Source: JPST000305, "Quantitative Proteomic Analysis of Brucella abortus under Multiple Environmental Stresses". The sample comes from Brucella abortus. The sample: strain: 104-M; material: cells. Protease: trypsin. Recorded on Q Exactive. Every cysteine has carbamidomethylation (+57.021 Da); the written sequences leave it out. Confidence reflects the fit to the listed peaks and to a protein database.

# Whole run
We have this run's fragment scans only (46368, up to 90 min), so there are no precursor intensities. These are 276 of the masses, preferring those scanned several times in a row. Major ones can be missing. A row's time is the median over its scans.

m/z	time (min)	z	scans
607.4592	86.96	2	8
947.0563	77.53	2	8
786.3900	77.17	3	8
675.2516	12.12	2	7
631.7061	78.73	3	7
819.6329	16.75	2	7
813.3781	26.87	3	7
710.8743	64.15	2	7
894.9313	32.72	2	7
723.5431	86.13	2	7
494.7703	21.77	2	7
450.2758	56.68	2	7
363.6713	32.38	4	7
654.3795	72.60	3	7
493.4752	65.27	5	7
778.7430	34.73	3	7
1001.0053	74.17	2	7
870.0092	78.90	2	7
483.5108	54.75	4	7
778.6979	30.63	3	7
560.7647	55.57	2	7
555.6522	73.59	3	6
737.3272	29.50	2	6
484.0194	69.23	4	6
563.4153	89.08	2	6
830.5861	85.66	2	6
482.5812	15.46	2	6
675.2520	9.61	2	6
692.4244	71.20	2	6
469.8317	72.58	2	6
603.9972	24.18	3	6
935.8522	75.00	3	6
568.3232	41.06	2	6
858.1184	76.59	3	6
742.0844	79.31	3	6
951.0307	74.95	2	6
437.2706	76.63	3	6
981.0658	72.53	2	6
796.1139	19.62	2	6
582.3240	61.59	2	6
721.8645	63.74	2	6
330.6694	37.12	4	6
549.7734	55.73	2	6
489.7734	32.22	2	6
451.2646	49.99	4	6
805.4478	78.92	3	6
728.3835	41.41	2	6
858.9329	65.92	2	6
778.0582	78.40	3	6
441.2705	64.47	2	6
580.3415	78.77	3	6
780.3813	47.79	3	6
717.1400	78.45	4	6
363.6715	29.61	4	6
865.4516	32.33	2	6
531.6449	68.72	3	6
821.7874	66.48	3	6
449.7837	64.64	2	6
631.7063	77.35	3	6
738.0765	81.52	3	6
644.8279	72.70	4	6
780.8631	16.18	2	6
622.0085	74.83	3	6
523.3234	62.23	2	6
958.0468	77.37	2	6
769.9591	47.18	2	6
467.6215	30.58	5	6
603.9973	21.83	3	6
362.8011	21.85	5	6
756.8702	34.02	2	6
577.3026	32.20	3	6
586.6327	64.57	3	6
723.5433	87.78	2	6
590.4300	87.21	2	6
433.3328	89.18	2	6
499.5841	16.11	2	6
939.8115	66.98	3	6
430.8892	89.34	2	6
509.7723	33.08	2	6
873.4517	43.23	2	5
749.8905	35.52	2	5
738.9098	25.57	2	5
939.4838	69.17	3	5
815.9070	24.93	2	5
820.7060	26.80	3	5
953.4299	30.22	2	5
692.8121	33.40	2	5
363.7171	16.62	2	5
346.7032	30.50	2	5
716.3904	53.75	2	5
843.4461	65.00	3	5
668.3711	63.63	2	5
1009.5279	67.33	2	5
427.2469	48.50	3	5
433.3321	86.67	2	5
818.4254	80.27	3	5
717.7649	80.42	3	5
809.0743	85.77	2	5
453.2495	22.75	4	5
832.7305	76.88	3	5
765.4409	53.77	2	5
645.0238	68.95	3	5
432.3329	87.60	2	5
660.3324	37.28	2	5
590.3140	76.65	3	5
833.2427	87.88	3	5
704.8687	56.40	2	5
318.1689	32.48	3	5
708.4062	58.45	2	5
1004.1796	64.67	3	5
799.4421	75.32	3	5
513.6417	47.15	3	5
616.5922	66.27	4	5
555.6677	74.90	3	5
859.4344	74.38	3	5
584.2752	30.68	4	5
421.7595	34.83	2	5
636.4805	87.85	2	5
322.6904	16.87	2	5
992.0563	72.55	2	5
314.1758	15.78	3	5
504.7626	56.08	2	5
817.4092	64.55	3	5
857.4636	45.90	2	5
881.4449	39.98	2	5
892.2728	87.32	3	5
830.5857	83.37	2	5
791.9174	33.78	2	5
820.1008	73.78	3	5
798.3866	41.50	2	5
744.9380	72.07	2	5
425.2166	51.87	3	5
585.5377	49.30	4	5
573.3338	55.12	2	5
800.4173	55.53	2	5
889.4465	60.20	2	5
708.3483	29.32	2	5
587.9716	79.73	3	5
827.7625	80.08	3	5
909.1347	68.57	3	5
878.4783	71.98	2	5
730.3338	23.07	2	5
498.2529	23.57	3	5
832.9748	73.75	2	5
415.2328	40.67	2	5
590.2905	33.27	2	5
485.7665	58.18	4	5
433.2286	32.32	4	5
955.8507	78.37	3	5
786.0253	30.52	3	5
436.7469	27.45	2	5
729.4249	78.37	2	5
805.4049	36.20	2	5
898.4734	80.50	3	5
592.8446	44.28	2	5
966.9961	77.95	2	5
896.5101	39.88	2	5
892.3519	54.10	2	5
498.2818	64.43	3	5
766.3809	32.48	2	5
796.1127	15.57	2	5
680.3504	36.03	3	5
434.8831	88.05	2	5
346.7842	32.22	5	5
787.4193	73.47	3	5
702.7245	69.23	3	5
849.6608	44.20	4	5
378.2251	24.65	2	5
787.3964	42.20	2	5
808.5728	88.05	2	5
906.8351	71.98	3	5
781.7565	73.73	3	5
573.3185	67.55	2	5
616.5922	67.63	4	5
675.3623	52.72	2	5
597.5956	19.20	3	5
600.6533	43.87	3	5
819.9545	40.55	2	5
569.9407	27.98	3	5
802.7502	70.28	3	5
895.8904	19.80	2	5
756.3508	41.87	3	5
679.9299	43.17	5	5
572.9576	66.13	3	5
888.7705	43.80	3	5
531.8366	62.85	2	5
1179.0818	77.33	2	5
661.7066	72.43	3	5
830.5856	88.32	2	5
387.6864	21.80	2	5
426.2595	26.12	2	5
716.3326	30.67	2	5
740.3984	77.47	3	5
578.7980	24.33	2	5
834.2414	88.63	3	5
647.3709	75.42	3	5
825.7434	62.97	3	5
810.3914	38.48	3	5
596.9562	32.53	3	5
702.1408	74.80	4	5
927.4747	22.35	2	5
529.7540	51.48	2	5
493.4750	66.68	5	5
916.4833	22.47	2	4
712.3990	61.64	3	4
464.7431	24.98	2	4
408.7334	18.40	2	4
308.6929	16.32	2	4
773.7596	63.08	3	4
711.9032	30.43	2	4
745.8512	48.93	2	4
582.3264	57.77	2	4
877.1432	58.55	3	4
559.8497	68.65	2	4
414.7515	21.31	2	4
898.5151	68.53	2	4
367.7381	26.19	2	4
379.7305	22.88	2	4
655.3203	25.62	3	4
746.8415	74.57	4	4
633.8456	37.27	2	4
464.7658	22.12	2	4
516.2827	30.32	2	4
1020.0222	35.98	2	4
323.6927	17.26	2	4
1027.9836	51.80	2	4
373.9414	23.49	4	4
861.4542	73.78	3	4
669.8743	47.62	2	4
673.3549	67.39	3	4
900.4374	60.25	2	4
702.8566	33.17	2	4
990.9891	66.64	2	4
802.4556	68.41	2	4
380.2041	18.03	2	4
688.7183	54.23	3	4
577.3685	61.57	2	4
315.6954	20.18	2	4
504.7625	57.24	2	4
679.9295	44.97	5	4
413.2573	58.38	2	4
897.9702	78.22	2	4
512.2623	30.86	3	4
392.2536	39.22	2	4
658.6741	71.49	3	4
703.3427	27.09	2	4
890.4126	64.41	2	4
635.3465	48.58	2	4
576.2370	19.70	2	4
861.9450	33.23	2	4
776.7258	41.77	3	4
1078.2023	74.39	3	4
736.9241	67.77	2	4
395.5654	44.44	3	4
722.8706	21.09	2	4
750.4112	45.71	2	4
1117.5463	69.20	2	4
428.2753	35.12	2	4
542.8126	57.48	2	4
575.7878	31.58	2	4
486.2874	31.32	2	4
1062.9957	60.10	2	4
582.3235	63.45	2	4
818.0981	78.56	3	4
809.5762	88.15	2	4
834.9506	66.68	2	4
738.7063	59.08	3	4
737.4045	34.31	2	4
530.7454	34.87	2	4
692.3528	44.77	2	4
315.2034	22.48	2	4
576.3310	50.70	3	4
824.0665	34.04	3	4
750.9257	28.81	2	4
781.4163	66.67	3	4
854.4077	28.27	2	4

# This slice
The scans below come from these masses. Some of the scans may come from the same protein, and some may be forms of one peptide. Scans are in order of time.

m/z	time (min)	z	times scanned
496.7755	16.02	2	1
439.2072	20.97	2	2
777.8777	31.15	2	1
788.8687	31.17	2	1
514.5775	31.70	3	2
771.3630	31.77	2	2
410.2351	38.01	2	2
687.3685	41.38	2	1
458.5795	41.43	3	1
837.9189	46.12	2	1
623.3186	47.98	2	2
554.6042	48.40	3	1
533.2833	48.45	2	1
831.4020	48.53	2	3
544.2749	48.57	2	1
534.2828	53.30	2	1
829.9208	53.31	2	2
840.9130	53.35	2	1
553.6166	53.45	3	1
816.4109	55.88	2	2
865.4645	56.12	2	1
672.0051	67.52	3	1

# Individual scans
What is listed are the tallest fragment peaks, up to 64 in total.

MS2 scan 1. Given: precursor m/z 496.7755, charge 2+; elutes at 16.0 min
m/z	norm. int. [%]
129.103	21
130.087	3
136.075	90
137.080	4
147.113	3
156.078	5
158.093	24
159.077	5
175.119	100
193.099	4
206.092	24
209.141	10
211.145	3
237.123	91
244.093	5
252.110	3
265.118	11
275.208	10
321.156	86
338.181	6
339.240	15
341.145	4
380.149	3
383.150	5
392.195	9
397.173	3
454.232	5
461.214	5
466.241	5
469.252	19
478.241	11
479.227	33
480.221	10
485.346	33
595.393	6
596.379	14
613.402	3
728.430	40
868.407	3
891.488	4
Putative peptide: TYDQPLKK
Confidence: firm
Alternatives: -
Marked peaks: 147.113 y(1); 275.208 y(2); 485.346 y(4); 613.402 y(5); 728.430 y(6); 891.488 y(7); 265.118 b(2); 380.149 b(3); 129.103 y(1)-18; 130.087 y(1)-17; 596.379 y(5)-17; 237.123 a(2); 211.145 int(PL); 244.093 int(DQ); 339.240 int(PLK); 341.145 int(DQP); 454.232 int(DQPL); 136.075 immonium Y; 137.080 immonium Y+i

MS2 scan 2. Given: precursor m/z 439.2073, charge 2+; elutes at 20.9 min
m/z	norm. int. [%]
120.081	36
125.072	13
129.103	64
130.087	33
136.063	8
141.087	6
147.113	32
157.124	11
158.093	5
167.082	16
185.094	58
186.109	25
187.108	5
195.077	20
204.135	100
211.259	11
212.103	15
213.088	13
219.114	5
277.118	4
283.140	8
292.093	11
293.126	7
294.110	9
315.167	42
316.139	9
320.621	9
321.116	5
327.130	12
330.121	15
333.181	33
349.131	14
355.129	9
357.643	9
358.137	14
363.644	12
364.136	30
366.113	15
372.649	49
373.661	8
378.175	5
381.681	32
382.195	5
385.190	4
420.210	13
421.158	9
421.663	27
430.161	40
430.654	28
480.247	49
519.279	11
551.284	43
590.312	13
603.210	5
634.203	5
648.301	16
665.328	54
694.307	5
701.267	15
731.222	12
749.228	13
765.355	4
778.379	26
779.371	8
Putative peptide: DPNAFEGK
Confidence: firm
Alternatives: -
Marked peaks: 147.113 y(1); 204.135 y(2); 333.181 y(3); 480.247 y(4); 551.284 y(5); 665.328 y(6); 213.088 b(2); 327.130 b(3); 129.103 y(1)-18; 130.087 y(1)-17; 187.108 y(2)-17; 315.167 y(3)-18; 648.301 y(6)-17; 195.077 b(2)-18; 185.094 a(2); 212.103 int(PN); 219.114 int(AF); 277.118 int(FE); 283.140 int(PNA); 120.081 immonium F

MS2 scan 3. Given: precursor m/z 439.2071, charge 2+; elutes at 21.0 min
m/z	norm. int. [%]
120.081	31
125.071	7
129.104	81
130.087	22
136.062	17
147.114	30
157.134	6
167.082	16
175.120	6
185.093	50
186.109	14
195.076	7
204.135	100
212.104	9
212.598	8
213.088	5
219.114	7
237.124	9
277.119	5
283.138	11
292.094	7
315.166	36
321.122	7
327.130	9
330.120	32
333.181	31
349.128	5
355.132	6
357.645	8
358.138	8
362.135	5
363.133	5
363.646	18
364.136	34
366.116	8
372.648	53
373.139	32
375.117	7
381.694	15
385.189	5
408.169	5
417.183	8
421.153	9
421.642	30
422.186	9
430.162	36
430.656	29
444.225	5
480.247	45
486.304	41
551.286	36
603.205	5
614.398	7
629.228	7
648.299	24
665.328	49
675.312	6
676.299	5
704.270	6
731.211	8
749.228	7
Same precursor as scan 2 and at about the same time. Recurring here: that scan's b(2), b(3), y(1), y(2), y(3), y(4), y(5) and y(6).
Putative peptide: DPNAFEGK
Confidence: firm
Alternatives: -
Marked peaks: 147.114 y(1); 204.135 y(2); 333.181 y(3); 480.247 y(4); 551.286 y(5); 665.328 y(6); 381.694 y(7)^2; 213.088 b(2); 327.130 b(3); 129.104 y(1)-18; 130.087 y(1)-17; 315.166 y(3)-18; 648.299 y(6)-17; 195.076 b(2)-18; 185.093 a(2); 212.104 int(PN); 219.114 int(AF); 277.119 int(FE); 120.081 immonium F

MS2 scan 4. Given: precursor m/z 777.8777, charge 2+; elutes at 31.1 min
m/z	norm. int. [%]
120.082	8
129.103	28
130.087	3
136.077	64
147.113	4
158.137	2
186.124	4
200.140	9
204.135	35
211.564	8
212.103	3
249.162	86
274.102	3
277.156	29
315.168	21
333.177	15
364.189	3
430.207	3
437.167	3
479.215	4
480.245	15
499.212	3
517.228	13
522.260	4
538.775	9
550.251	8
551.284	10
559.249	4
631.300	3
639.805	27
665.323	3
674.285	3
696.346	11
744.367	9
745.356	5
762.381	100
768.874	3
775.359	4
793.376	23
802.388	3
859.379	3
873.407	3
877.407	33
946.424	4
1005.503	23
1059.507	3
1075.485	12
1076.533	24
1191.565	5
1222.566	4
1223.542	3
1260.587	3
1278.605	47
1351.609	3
Against scan 2, this peptide measures about 677.34 Da heavier. Shared peaks include that scan's y(1), y(2), y(3), y(4), y(5) and y(6).
Putative peptide: YLSDAKDPNAFEGK
Confidence: firm
Alternatives: -
Marked peaks: 147.113 y(1); 204.135 y(2); 333.177 y(3); 480.245 y(4); 551.284 y(5); 665.323 y(6); 762.381 y(7); 877.407 y(8); 1005.503 y(9); 1076.533 y(10); 538.775 y(10)^2; 1191.565 y(11); 1278.605 y(12); 639.805 y(12)^2; 696.346 y(13)^2; 277.156 b(2); 364.189 b(3); 479.215 b(4); 550.251 b(5); 793.376 b(7); 1222.566 b(11); 1351.609 b(12); 129.103 y(1)-18; 130.087 y(1)-17; 186.124 y(2)-18; 315.168 y(3)-18; 744.367 y(7)-18; 745.356 y(7)-17; 430.207 y(8)-18^2; 1059.507 y(10)-17; 1260.587 y(12)-18; 775.359 b(7)-18; 873.407 b(8)-17; 249.162 a(2); 522.260 a(5); 768.874 precursor-18^2; 200.140 int(AK); 212.103 int(PN); 274.102 int(SDA); 559.249 int(PNAFE); 120.082 immonium F; 136.077 immonium Y

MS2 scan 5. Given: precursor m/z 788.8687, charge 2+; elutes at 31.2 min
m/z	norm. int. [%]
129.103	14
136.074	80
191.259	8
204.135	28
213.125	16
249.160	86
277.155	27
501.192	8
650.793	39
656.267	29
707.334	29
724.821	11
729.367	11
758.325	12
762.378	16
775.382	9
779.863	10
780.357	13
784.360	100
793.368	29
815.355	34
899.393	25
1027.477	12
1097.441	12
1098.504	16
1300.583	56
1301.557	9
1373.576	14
Relative to scan 4, the neutral mass is about 21.98 Da heavier. The peaks in common include that scan's b(2), b(7) and y(2). Moved by the same mass: scan 4's b(12) to 1373.576, y(7) to 784.360, y(8) to 899.393, y(9) to 1027.477, y(10) to 1098.504.
Putative peptide: YLSDAKDPNAFEGK with a sodium ion in place of a proton (+21.982 Da) (unlocalised)
Confidence: good
Alternatives: -
Marked peaks: 204.135 y(2); 784.360 y(7); 899.393 y(8); 1027.477 y(9); 1098.504 y(10); 1300.583 y(12); 650.793 y(12)^2; 707.334 y(13)^2; 277.155 b(2); 793.368 b(7); 1373.576 b(12); 129.103 y(1)-18; 249.160 a(2); 779.863 precursor-18^2; 780.357 precursor-17^2; 136.074 immonium Y

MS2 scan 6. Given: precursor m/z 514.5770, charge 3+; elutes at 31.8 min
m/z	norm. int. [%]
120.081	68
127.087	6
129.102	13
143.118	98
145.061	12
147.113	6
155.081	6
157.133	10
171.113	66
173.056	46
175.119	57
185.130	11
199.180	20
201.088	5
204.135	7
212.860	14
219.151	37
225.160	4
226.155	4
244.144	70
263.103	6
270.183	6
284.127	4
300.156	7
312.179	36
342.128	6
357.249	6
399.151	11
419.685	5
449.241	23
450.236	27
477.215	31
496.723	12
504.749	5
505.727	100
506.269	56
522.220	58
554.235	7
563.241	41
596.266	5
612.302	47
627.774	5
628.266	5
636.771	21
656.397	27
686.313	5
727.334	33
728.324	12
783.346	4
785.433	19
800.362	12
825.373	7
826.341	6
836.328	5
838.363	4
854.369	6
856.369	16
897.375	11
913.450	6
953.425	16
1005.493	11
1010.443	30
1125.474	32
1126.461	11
Putative peptide: AVVFDGPEDYHHR
Confidence: firm
Alternatives: -
Marked peaks: 175.119 y(1); 312.179 y(2); 449.241 y(3); 612.302 y(4); 727.334 y(5); 856.369 y(6); 953.425 y(7); 477.215 y(7)^2; 1010.443 y(8); 505.727 y(8)^2; 1125.474 y(9); 563.241 y(9)^2; 636.771 y(10)^2; 686.313 y(11)^2; 171.113 b(2); 270.183 b(3); 838.363 y(6)-18; 419.685 y(6)-18^2; 496.723 y(8)-18^2; 554.235 y(9)-18^2; 627.774 y(10)-18^2; 628.266 y(10)-17^2; 143.118 a(2); 127.087 int(GP-28); 145.061 int(DG-28); 155.081 int(GP); 173.056 int(DG); 263.103 int(FD); 284.127 int(GPE); 342.128 int(PED); 399.151 int(DGPE); 120.081 immonium F

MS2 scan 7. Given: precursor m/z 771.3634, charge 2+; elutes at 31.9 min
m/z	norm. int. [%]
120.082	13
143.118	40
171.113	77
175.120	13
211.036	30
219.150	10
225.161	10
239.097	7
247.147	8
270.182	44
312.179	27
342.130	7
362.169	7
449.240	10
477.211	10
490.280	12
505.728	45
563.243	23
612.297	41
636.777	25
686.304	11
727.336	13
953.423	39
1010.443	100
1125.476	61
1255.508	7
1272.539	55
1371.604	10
The same neutral mass as scan 6, at another charge and at about the same time. The peaks in common include scan 6's y(7), y(7)^2, y(8), y(8)^2, y(9), y(9)^2, y(10)^2 and y(11)^2.
Putative peptide: AVVFDGPEDYHHR
Confidence: firm
Alternatives: -
Marked peaks: 175.120 y(1); 312.179 y(2); 449.240 y(3); 612.297 y(4); 727.336 y(5); 953.423 y(7); 477.211 y(7)^2; 1010.443 y(8); 505.728 y(8)^2; 1125.476 y(9); 563.243 y(9)^2; 1272.539 y(10); 636.777 y(10)^2; 1371.604 y(11); 686.304 y(11)^2; 171.113 b(2); 270.182 b(3); 1255.508 y(10)-17; 143.118 a(2); 219.150 int(VF-28); 247.147 int(VF); 342.130 int(PED); 120.082 immonium F

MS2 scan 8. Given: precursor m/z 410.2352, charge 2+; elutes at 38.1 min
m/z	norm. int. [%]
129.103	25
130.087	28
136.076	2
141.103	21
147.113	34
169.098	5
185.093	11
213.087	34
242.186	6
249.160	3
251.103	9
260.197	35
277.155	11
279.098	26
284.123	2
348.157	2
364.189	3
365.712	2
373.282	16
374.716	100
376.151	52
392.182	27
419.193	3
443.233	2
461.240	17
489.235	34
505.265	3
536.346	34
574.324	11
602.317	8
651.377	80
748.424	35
Putative peptide: APDYLLK
Confidence: firm
Alternatives: -
Marked peaks: 147.113 y(1); 260.197 y(2); 373.282 y(3); 536.346 y(4); 651.377 y(5); 748.424 y(6); 374.716 y(6)^2; 169.098 b(2); 284.123 b(3); 129.103 y(1)-18; 130.087 y(1)-17; 242.186 y(2)-18; 365.712 y(6)-18^2; 141.103 a(2); 185.093 int(PD-28); 213.087 int(PD); 249.160 int(YL-28); 251.103 int(DY-28); 277.155 int(YL); 279.098 int(DY); 376.151 int(PDY); 392.182 int(DYL); 489.235 int(PDYL); 505.265 int(DYLL); 602.317 int(PDYLL); 136.076 immonium Y

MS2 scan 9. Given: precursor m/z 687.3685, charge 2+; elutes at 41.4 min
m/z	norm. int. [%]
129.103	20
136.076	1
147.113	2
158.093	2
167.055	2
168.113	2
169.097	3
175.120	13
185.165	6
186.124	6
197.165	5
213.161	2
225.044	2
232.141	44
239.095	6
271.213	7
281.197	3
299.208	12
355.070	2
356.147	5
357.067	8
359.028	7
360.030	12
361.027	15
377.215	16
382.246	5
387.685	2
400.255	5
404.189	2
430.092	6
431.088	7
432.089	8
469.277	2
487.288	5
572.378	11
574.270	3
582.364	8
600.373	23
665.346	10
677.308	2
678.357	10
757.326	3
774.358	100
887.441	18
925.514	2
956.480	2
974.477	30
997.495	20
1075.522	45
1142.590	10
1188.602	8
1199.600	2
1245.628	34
Putative peptide: KGITSLPCIGDGR
Confidence: firm
Alternatives: -
Marked peaks: 175.120 y(1); 232.141 y(2); 404.189 y(4); 677.308 y(6); 774.358 y(7); 387.685 y(7)^2; 887.441 y(8); 974.477 y(9); 1075.522 y(10); 1188.602 y(11); 1245.628 y(12); 186.124 b(2); 299.208 b(3); 400.255 b(4); 487.288 b(5); 600.373 b(6); 1142.590 b(11); 1199.600 b(12); 158.093 y(1)-17; 757.326 y(7)-17; 168.113 b(2)-18; 169.097 b(2)-17; 281.197 b(3)-18; 382.246 b(4)-18; 469.277 b(5)-18; 582.364 b(6)-18; 271.213 a(3); 572.378 a(6); 678.357 precursor-18^2

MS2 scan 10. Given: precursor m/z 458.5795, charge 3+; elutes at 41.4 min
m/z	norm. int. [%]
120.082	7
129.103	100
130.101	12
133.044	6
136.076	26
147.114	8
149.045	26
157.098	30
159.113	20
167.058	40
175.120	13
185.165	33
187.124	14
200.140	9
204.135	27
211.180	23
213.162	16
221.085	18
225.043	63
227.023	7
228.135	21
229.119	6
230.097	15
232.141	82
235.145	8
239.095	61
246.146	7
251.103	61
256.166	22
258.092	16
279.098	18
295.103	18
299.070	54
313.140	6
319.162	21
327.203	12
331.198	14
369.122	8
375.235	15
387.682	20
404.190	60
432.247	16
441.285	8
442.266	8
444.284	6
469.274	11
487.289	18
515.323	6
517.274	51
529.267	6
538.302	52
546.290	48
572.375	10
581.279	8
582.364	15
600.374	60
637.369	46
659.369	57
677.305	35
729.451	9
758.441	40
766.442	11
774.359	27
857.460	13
Same neutral mass as scan 9, in a different charge state and at about the same time. The peaks in common include that scan's b(5), b(6), y(1), y(2), y(4), y(6), y(7) and y(7)^2.
Putative peptide: KGITSLPCIGDGR
Confidence: firm
Alternatives: -
Marked peaks: 175.120 y(1); 232.141 y(2); 404.190 y(4); 517.274 y(5); 677.305 y(6); 774.359 y(7); 387.682 y(7)^2; 487.289 b(5); 600.374 b(6); 857.460 b(8); 469.274 b(5)-18; 235.145 b(5)-18^2; 582.364 b(6)-18; 572.375 a(6); 133.044 immonium C(cam)
Apparently also in the isolation window: GVVLNLDGK, charge 2, m/z 457.77; its peaks: 147.114 y(1); 157.098 b(2); 204.135 y(2); 256.166 b(3); 319.162 y(3); 432.247 y(4); 546.290 y(5); 758.441 y(7)

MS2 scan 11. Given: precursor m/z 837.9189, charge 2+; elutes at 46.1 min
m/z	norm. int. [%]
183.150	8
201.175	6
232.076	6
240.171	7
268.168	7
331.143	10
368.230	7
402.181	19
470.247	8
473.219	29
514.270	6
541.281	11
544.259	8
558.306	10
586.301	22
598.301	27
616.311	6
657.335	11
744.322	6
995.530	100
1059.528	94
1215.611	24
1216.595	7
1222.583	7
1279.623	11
Putative peptide: GAGPIGYPGAAEVVNM[Oxidation]R
Confidence: tentative
Alternatives: -
Marked peaks: 1059.528 y(10); 1222.583 y(11); 1279.623 y(12); 616.311 b(7); 473.219 y(9)-17^2; 995.530 y(10)-64; 1215.611 y(12)-64; 598.301 b(7)-18; 268.168 int(GPI)

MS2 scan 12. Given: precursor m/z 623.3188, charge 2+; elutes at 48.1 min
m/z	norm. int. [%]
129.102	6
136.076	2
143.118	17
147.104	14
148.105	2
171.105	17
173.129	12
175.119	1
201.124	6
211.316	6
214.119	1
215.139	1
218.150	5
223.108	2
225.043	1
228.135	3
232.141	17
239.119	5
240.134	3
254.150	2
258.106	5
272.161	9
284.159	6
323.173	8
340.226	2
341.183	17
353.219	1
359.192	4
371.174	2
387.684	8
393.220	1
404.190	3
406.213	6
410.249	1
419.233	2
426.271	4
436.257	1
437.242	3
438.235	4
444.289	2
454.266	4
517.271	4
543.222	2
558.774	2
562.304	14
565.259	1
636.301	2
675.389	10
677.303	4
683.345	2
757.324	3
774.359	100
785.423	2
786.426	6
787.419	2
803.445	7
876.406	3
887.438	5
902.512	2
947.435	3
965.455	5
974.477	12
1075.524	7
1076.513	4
Compared with scan 10, this peptide measures about 128.09 Da lighter. The peaks in common include that scan's y(1), y(2), y(4), y(5), y(6), y(7) and y(7)^2. Shifted by that mass: that scan's b(5) to 359.192 (b(4) here).
Putative peptide: GITSLPCIGDGR
Confidence: firm
Alternatives: -
Marked peaks: 175.119 y(1); 232.141 y(2); 404.190 y(4); 517.271 y(5); 677.303 y(6); 774.359 y(7); 387.684 y(7)^2; 887.438 y(8); 974.477 y(9); 1075.524 y(10); 272.161 b(3); 359.192 b(4); 757.324 y(7)-17; 254.150 b(3)-18; 341.183 b(4)-18; 454.266 b(5)-18; 143.118 a(2); 173.129 int(SL-28); 201.124 int(SL); 215.139 int(IT); 371.174 int(LPC); 543.222 int(PCIGD)

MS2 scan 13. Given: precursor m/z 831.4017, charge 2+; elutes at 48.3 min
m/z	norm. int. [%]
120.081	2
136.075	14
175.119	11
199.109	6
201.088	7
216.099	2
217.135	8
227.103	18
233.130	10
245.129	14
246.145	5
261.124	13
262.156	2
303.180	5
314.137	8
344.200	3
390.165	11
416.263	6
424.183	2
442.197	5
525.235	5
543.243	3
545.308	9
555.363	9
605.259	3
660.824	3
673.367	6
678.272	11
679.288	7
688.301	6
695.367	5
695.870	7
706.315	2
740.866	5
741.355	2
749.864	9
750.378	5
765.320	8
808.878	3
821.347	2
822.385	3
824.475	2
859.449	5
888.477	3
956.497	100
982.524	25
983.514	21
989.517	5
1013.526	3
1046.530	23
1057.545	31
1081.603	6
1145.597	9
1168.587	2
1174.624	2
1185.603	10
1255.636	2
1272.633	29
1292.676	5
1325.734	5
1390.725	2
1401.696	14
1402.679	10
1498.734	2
Putative peptide: YPESQTPWQEIQR
Confidence: firm
Alternatives: -
Marked peaks: 175.119 y(1); 303.180 y(2); 416.263 y(3); 545.308 y(4); 673.367 y(5); 859.449 y(6); 956.497 y(7); 1057.545 y(8); 1185.603 y(9); 1272.633 y(10); 1401.696 y(11); 1498.734 y(12); 749.864 y(12)^2; 261.124 b(2); 390.165 b(3); 605.259 b(5); 706.315 b(6); 1168.587 y(9)-17; 740.866 y(12)-18^2; 741.355 y(12)-17^2; 688.301 b(6)-18; 233.130 a(2); 822.385 precursor-18^2; 199.109 int(TP); 216.099 int(SQ); 227.103 int(PE); 314.137 int(PES); 442.197 int(PESQ); 543.243 int(PESQT); 136.075 immonium Y
Apparently also in the isolation window: AEAPFVGTGM[Oxidation]EPIVAR, charge 2, m/z 830.92; its peaks: 201.088 b(2); 555.363 y(5); 989.517 y(9); 1046.530 y(10); 1145.597 y(11); 1292.676 y(12)

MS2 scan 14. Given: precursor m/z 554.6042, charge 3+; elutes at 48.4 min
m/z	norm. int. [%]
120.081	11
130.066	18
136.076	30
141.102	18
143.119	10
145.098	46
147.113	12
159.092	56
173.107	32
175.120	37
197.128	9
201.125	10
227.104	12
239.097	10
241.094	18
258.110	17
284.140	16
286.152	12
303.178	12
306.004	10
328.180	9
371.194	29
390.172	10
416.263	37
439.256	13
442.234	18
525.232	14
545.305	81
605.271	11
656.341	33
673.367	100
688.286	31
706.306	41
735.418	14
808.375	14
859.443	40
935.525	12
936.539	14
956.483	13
The same neutral mass as scan 13, at another charge and at about the same time. Recurring here: that scan's b(3), b(6), y(1), y(2), y(3), y(4), y(5) and y(6).
Putative peptide: YPESQTPWQEIQR
Confidence: firm
Alternatives: -
Marked peaks: 175.120 y(1); 303.178 y(2); 416.263 y(3); 545.305 y(4); 673.367 y(5); 859.443 y(6); 390.172 b(3); 706.306 b(6); 286.152 y(2)-17; 656.341 y(5)-17; 328.180 y(5)-18^2; 688.286 b(6)-18; 227.104 int(PE); 258.110 int(QE); 284.140 int(PW); 371.194 int(QEI); 136.076 immonium Y; 159.092 immonium W

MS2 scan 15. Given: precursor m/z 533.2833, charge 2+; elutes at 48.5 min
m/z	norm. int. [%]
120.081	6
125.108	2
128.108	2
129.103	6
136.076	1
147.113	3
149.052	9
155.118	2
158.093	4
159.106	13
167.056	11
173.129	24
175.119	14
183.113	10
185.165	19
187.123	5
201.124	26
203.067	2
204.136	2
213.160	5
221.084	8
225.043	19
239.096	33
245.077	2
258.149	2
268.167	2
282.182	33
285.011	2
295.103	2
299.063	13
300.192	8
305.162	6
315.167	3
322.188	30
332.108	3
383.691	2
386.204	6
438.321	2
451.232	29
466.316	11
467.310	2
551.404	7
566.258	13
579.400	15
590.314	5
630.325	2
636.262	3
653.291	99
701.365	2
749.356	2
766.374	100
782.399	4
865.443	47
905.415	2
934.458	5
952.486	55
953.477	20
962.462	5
Putative peptide: LSVISDEFR
Confidence: firm
Alternatives: -
Marked peaks: 175.119 y(1); 322.188 y(2); 451.232 y(3); 566.258 y(4); 653.291 y(5); 766.374 y(6); 383.691 y(6)^2; 865.443 y(7); 201.124 b(2); 300.192 b(3); 158.093 y(1)-17; 305.162 y(2)-17; 636.262 y(5)-17; 749.356 y(6)-17; 934.458 y(8)-18; 183.113 b(2)-18; 282.182 b(3)-18; 173.129 a(2); 185.165 int(VI-28); 203.067 int(SD); 213.160 int(VI); 245.077 int(DE); 332.108 int(SDE); 120.081 immonium F

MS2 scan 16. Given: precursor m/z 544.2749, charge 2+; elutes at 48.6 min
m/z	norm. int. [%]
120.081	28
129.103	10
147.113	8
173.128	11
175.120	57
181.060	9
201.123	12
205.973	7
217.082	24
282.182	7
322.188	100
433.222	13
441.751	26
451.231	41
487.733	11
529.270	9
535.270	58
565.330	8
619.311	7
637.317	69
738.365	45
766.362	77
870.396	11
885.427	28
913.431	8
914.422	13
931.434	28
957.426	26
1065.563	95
Relative to scan 15, the neutral mass is about 21.98 Da heavier. The peaks in common include scan 15's b(2), y(1), y(2) and y(3).
Putative peptide: LSVISDEFR with a sodium ion in place of a proton (+21.982 Da) (unlocalised)
Confidence: good
Alternatives: -
Marked peaks: 175.120 y(1); 322.188 y(2); 451.231 y(3); 487.733 y(8)^2; 201.123 b(2); 637.317 b(6); 766.362 b(7); 913.431 b(8); 433.222 y(3)-18; 870.396 y(7)-17; 957.426 y(8)-17; 282.182 b(3)-18; 619.311 b(6)-18; 173.128 a(2); 738.365 a(7); 535.270 precursor-18^2; 120.081 immonium F

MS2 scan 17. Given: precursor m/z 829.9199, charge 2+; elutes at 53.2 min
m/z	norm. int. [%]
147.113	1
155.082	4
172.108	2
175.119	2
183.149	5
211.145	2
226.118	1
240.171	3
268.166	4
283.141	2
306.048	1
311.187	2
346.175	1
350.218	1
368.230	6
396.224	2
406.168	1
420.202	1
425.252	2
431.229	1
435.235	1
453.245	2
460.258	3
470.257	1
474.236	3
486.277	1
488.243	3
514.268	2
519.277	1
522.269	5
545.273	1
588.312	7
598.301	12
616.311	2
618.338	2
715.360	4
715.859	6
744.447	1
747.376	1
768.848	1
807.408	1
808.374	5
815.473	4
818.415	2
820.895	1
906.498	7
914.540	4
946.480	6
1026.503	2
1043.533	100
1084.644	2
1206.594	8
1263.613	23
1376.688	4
Putative peptide: GAGPIGYPGAAEVVNMR
Confidence: firm
Alternatives: -
Marked peaks: 175.119 y(1); 420.202 y(3); 519.277 y(4); 618.338 y(5); 747.376 y(6); 818.415 y(7); 946.480 y(9); 1043.533 y(10); 522.269 y(10)^2; 1206.594 y(11); 1263.613 y(12); 1376.688 y(13); 283.141 b(4); 396.224 b(5); 453.245 b(6); 616.311 b(7); 1026.503 y(10)-17; 435.235 b(6)-18; 598.301 b(7)-18; 368.230 a(5); 425.252 a(6); 588.312 a(7); 155.082 int(GP); 183.149 int(PI-28); 211.145 int(PI); 226.118 int(AGP); 268.166 int(GPI); 431.229 int(PIGY)

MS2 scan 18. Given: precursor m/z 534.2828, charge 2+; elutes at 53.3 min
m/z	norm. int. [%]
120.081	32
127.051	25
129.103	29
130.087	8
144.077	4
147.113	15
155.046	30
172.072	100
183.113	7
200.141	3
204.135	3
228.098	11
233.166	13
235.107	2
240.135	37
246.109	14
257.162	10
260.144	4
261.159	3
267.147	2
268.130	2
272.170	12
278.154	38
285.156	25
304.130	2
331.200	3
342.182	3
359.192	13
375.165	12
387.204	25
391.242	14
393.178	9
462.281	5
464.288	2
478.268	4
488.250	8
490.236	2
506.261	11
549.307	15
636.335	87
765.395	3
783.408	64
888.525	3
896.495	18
Putative peptide: GNLFSSAIMK
Confidence: firm
Alternatives: -
Marked peaks: 147.113 y(1); 278.154 y(2); 391.242 y(3); 549.307 y(5); 636.335 y(6); 783.408 y(7); 896.495 y(8); 172.072 b(2); 285.156 b(3); 129.103 y(1)-18; 130.087 y(1)-17; 260.144 y(2)-18; 765.395 y(7)-18; 155.046 b(2)-17; 267.147 b(3)-18; 268.130 b(3)-17; 144.077 a(2); 257.162 a(3); 228.098 int(SSA-18); 233.166 int(LF-28); 235.107 int(FS); 246.109 int(SSA); 261.159 int(LF); 359.192 int(SSAI); 393.178 int(FSSA); 120.081 immonium F

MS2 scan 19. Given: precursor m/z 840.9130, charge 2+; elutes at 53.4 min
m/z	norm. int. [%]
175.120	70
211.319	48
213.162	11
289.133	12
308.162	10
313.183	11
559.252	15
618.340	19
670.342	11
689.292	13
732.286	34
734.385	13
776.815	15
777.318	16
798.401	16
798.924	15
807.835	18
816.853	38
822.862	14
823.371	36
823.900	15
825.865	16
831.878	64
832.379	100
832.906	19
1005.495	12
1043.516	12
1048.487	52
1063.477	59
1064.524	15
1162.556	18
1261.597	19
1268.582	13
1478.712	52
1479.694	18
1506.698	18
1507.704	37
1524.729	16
Putative peptide: none found

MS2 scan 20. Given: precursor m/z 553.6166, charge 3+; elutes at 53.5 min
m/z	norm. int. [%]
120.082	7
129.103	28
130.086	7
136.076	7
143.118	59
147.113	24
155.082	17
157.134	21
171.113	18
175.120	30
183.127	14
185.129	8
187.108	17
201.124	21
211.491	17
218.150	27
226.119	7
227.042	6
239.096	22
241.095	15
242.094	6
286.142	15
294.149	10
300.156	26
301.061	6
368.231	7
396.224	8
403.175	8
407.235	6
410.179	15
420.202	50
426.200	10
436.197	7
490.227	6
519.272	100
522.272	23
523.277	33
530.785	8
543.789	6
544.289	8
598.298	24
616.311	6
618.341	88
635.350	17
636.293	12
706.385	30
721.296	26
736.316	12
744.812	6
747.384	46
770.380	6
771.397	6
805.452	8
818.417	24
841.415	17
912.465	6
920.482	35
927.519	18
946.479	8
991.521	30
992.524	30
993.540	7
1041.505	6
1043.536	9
Same neutral mass as scan 17, at another charge and at about the same time. Recurring here: scan 17's y(3), y(4), y(5), y(6), y(7), y(9), y(10) and y(10)^2.
Putative peptide: GAGPIGYPGAAEVVNMR
Confidence: firm
Alternatives: -
Marked peaks: 175.120 y(1); 420.202 y(3); 519.272 y(4); 618.341 y(5); 747.384 y(6); 818.417 y(7); 946.479 y(9); 1043.536 y(10); 522.272 y(10)^2; 396.224 b(5); 616.311 b(7); 770.380 b(9); 841.415 b(10); 912.465 b(11); 1041.505 b(12); 403.175 y(3)-17; 598.298 b(7)-18; 368.231 a(5); 226.119 int(AGP); 426.200 int(PGAAE); 136.076 immonium Y
Apparently also in the isolation window: IADVAFELAR, charge 2, m/z 552.81; its peaks: 185.129 b(2); 300.156 b(3); 635.350 y(5); 706.385 y(6); 920.482 y(8); 991.521 y(9)

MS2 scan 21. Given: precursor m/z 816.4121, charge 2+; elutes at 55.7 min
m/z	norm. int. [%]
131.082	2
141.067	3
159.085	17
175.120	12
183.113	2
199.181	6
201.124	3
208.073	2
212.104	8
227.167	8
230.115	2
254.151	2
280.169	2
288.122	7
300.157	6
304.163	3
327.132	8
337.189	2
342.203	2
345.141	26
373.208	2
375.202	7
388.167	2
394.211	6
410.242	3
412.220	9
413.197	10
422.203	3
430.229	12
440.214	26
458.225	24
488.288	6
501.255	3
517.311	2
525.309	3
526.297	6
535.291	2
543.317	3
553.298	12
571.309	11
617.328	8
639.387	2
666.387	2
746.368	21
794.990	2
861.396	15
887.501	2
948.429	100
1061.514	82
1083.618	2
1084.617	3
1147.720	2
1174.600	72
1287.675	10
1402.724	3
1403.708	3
Putative peptide: GTADILISDEELAER
Confidence: firm
Alternatives: -
Marked peaks: 175.120 y(1); 304.163 y(2); 375.202 y(3); 488.288 y(4); 617.328 y(5); 746.368 y(6); 861.396 y(7); 948.429 y(8); 1061.514 y(9); 1174.600 y(10); 1287.675 y(11); 1402.724 y(12); 230.115 b(3); 345.141 b(4); 458.225 b(5); 571.309 b(6); 422.203 y(7)-18^2; 141.067 b(2)-18; 212.104 b(3)-18; 327.132 b(4)-18; 440.214 b(5)-18; 553.298 b(6)-18; 666.387 b(7)-18; 131.082 a(2); 430.229 a(5); 543.317 a(6); 183.113 int(IS-18); 201.124 int(IS); 288.122 int(TAD); 300.157 int(ADI); 342.203 int(DIL)

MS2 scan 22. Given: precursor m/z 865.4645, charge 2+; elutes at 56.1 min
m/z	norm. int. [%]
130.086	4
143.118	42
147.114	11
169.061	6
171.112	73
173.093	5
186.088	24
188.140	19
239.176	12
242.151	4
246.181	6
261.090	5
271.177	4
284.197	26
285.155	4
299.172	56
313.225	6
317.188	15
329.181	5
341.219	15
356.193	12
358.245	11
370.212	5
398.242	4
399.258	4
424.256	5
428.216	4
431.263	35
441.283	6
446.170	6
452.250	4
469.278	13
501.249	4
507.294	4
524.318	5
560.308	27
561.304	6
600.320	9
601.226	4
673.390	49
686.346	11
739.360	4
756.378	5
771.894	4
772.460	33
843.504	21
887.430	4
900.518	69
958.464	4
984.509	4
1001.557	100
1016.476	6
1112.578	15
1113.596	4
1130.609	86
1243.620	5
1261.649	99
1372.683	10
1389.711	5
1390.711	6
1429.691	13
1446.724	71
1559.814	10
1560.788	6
Putative peptide: AVIGQMETGAVLENAVK
Confidence: firm
Alternatives: -
Marked peaks: 147.114 y(1); 246.181 y(2); 431.263 y(4); 560.308 y(5); 673.390 y(6); 772.460 y(7); 843.504 y(8); 900.518 y(9); 1001.557 y(10); 1130.609 y(11); 1261.649 y(12); 1389.711 y(13); 1446.724 y(14); 1559.814 y(15); 171.112 b(2); 284.197 b(3); 341.219 b(4); 469.278 b(5); 600.320 b(6); 887.430 b(9); 958.464 b(10); 130.086 y(1)-17; 1372.683 y(13)-17; 686.346 y(13)-18^2; 1429.691 y(14)-17; 771.894 y(15)-17^2; 452.250 b(5)-17; 143.118 a(2); 313.225 a(4); 441.283 a(5); 186.088 int(GQ); 261.090 int(ME); 285.155 int(NAV); 299.172 int(IGQ); 329.181 int(TGAV); 398.242 int(VIGQ); 428.216 int(LENA); 446.170 int(GQME); 1390.711 y(13)+i

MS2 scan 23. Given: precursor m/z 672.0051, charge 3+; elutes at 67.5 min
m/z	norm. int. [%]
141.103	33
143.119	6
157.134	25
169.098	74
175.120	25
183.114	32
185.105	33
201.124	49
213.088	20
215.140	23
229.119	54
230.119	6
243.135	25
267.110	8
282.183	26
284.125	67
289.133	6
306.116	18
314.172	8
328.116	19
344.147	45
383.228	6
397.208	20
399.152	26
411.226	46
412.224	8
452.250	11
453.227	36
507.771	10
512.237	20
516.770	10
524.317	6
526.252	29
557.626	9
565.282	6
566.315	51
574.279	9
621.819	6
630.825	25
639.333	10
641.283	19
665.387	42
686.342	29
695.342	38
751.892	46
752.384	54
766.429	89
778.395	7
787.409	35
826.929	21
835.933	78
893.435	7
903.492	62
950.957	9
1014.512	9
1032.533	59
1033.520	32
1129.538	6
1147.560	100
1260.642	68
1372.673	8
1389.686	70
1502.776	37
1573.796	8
Putative peptide: IDDPALEIDEHTVLFMR
Confidence: firm
Alternatives: -
Marked peaks: 175.120 y(1); 453.227 y(3); 566.315 y(4); 665.387 y(5); 766.429 y(6); 903.492 y(7); 452.250 y(7)^2; 1032.533 y(8); 516.770 y(8)^2; 1147.560 y(9); 574.279 y(9)^2; 1260.642 y(10); 630.825 y(10)^2; 1389.686 y(11); 695.342 y(11)^2; 1502.776 y(12); 751.892 y(12)^2; 1573.796 y(13); 787.409 y(13)^2; 835.933 y(14)^2; 557.626 y(14)^3; 893.435 y(15)^2; 950.957 y(16)^2; 229.119 b(2); 344.147 b(3); 512.237 b(5); 289.133 y(2)-17; 1014.512 y(8)-18; 507.771 y(8)-18^2; 1129.538 y(9)-18; 565.282 y(9)-18^2; 621.819 y(10)-18^2; 1372.673 y(11)-17; 686.342 y(11)-18^2; 778.395 y(13)-18^2; 826.929 y(14)-18^2; 201.124 a(2); 141.103 int(PA-28); 169.098 int(PA); 213.088 int(DP); 215.140 int(LE-28); 243.135 int(LE); 267.110 int(EH); 282.183 int(PAL); 284.125 int(DPA); 314.172 int(ALE); 328.116 int(DDP); 397.208 int(DPAL); 399.152 int(DDPA); 411.226 int(PALE); 639.333 int(PALEID); 230.119 b(2)+i

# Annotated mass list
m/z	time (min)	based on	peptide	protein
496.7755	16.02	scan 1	TYDQPLKK	Dehydratase, IlvD/Edd family (Q579F7)
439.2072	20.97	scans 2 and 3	DPNAFEGK	Dehydratase, IlvD/Edd family (Q579F7)
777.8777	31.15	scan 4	YLSDAKDPNAFEGK	Dehydratase, IlvD/Edd family (Q579F7)
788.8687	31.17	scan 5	YLSDAKDPNAFEGK + a sodium ion in place of a proton (+21.982 Da) (site open)	Dehydratase, IlvD/Edd family (Q579F7)
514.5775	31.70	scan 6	AVVFDGPEDYHHR	Dehydratase, IlvD/Edd family (Q579F7)
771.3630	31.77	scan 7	AVVFDGPEDYHHR	Dehydratase, IlvD/Edd family (Q579F7)
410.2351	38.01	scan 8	APDYLLK	Dehydratase, IlvD/Edd family (Q579F7)
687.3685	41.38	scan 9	KGITSLPCIGDGR	Dehydratase, IlvD/Edd family (Q579F7)
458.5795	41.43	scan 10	KGITSLPCIGDGR	Dehydratase, IlvD/Edd family (Q579F7)
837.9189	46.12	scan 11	GAGPIGYPGAAEVVNM[Oxidation]R (uncertain)	Dehydratase, IlvD/Edd family (Q579F7), if the peptide is right
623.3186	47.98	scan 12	GITSLPCIGDGR	Dehydratase, IlvD/Edd family (Q579F7)
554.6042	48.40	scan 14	YPESQTPWQEIQR	Dehydratase, IlvD/Edd family (Q579F7)
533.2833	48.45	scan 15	LSVISDEFR	Dehydratase, IlvD/Edd family (Q579F7)
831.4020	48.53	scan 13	YPESQTPWQEIQR	Dehydratase, IlvD/Edd family (Q579F7)
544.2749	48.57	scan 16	LSVISDEFR plus a sodium ion in place of a proton (+21.982 Da), site not determined	Dehydratase, IlvD/Edd family (Q579F7)
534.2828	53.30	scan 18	GNLFSSAIMK	Dehydratase, IlvD/Edd family (Q579F7)
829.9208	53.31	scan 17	GAGPIGYPGAAEVVNMR	Dehydratase, IlvD/Edd family (Q579F7)
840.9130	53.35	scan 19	unknown	-
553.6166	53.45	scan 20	GAGPIGYPGAAEVVNMR	Dehydratase, IlvD/Edd family (Q579F7)
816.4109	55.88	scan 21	GTADILISDEELAER	Dehydratase, IlvD/Edd family (Q579F7)
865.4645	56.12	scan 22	AVIGQMETGAVLENAVK	Dehydratase, IlvD/Edd family (Q579F7)
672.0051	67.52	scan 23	IDDPALEIDEHTVLFMR	Dehydratase, IlvD/Edd family (Q579F7)

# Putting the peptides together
- Scans 1, 2, 3, 4, 5, 6, 7, 8, 9, 10, 12, 13, 14, 15, 16, 17, 18, 20, 21, 22 and 23: 14 peptides of Dehydratase, IlvD/Edd family (BruAb2_0293, Q579F7). These scans cover residues 375-382, 391-409, 412-492, 531-545 and 557-586 of its 601 residues. Scan 11 may belong here too.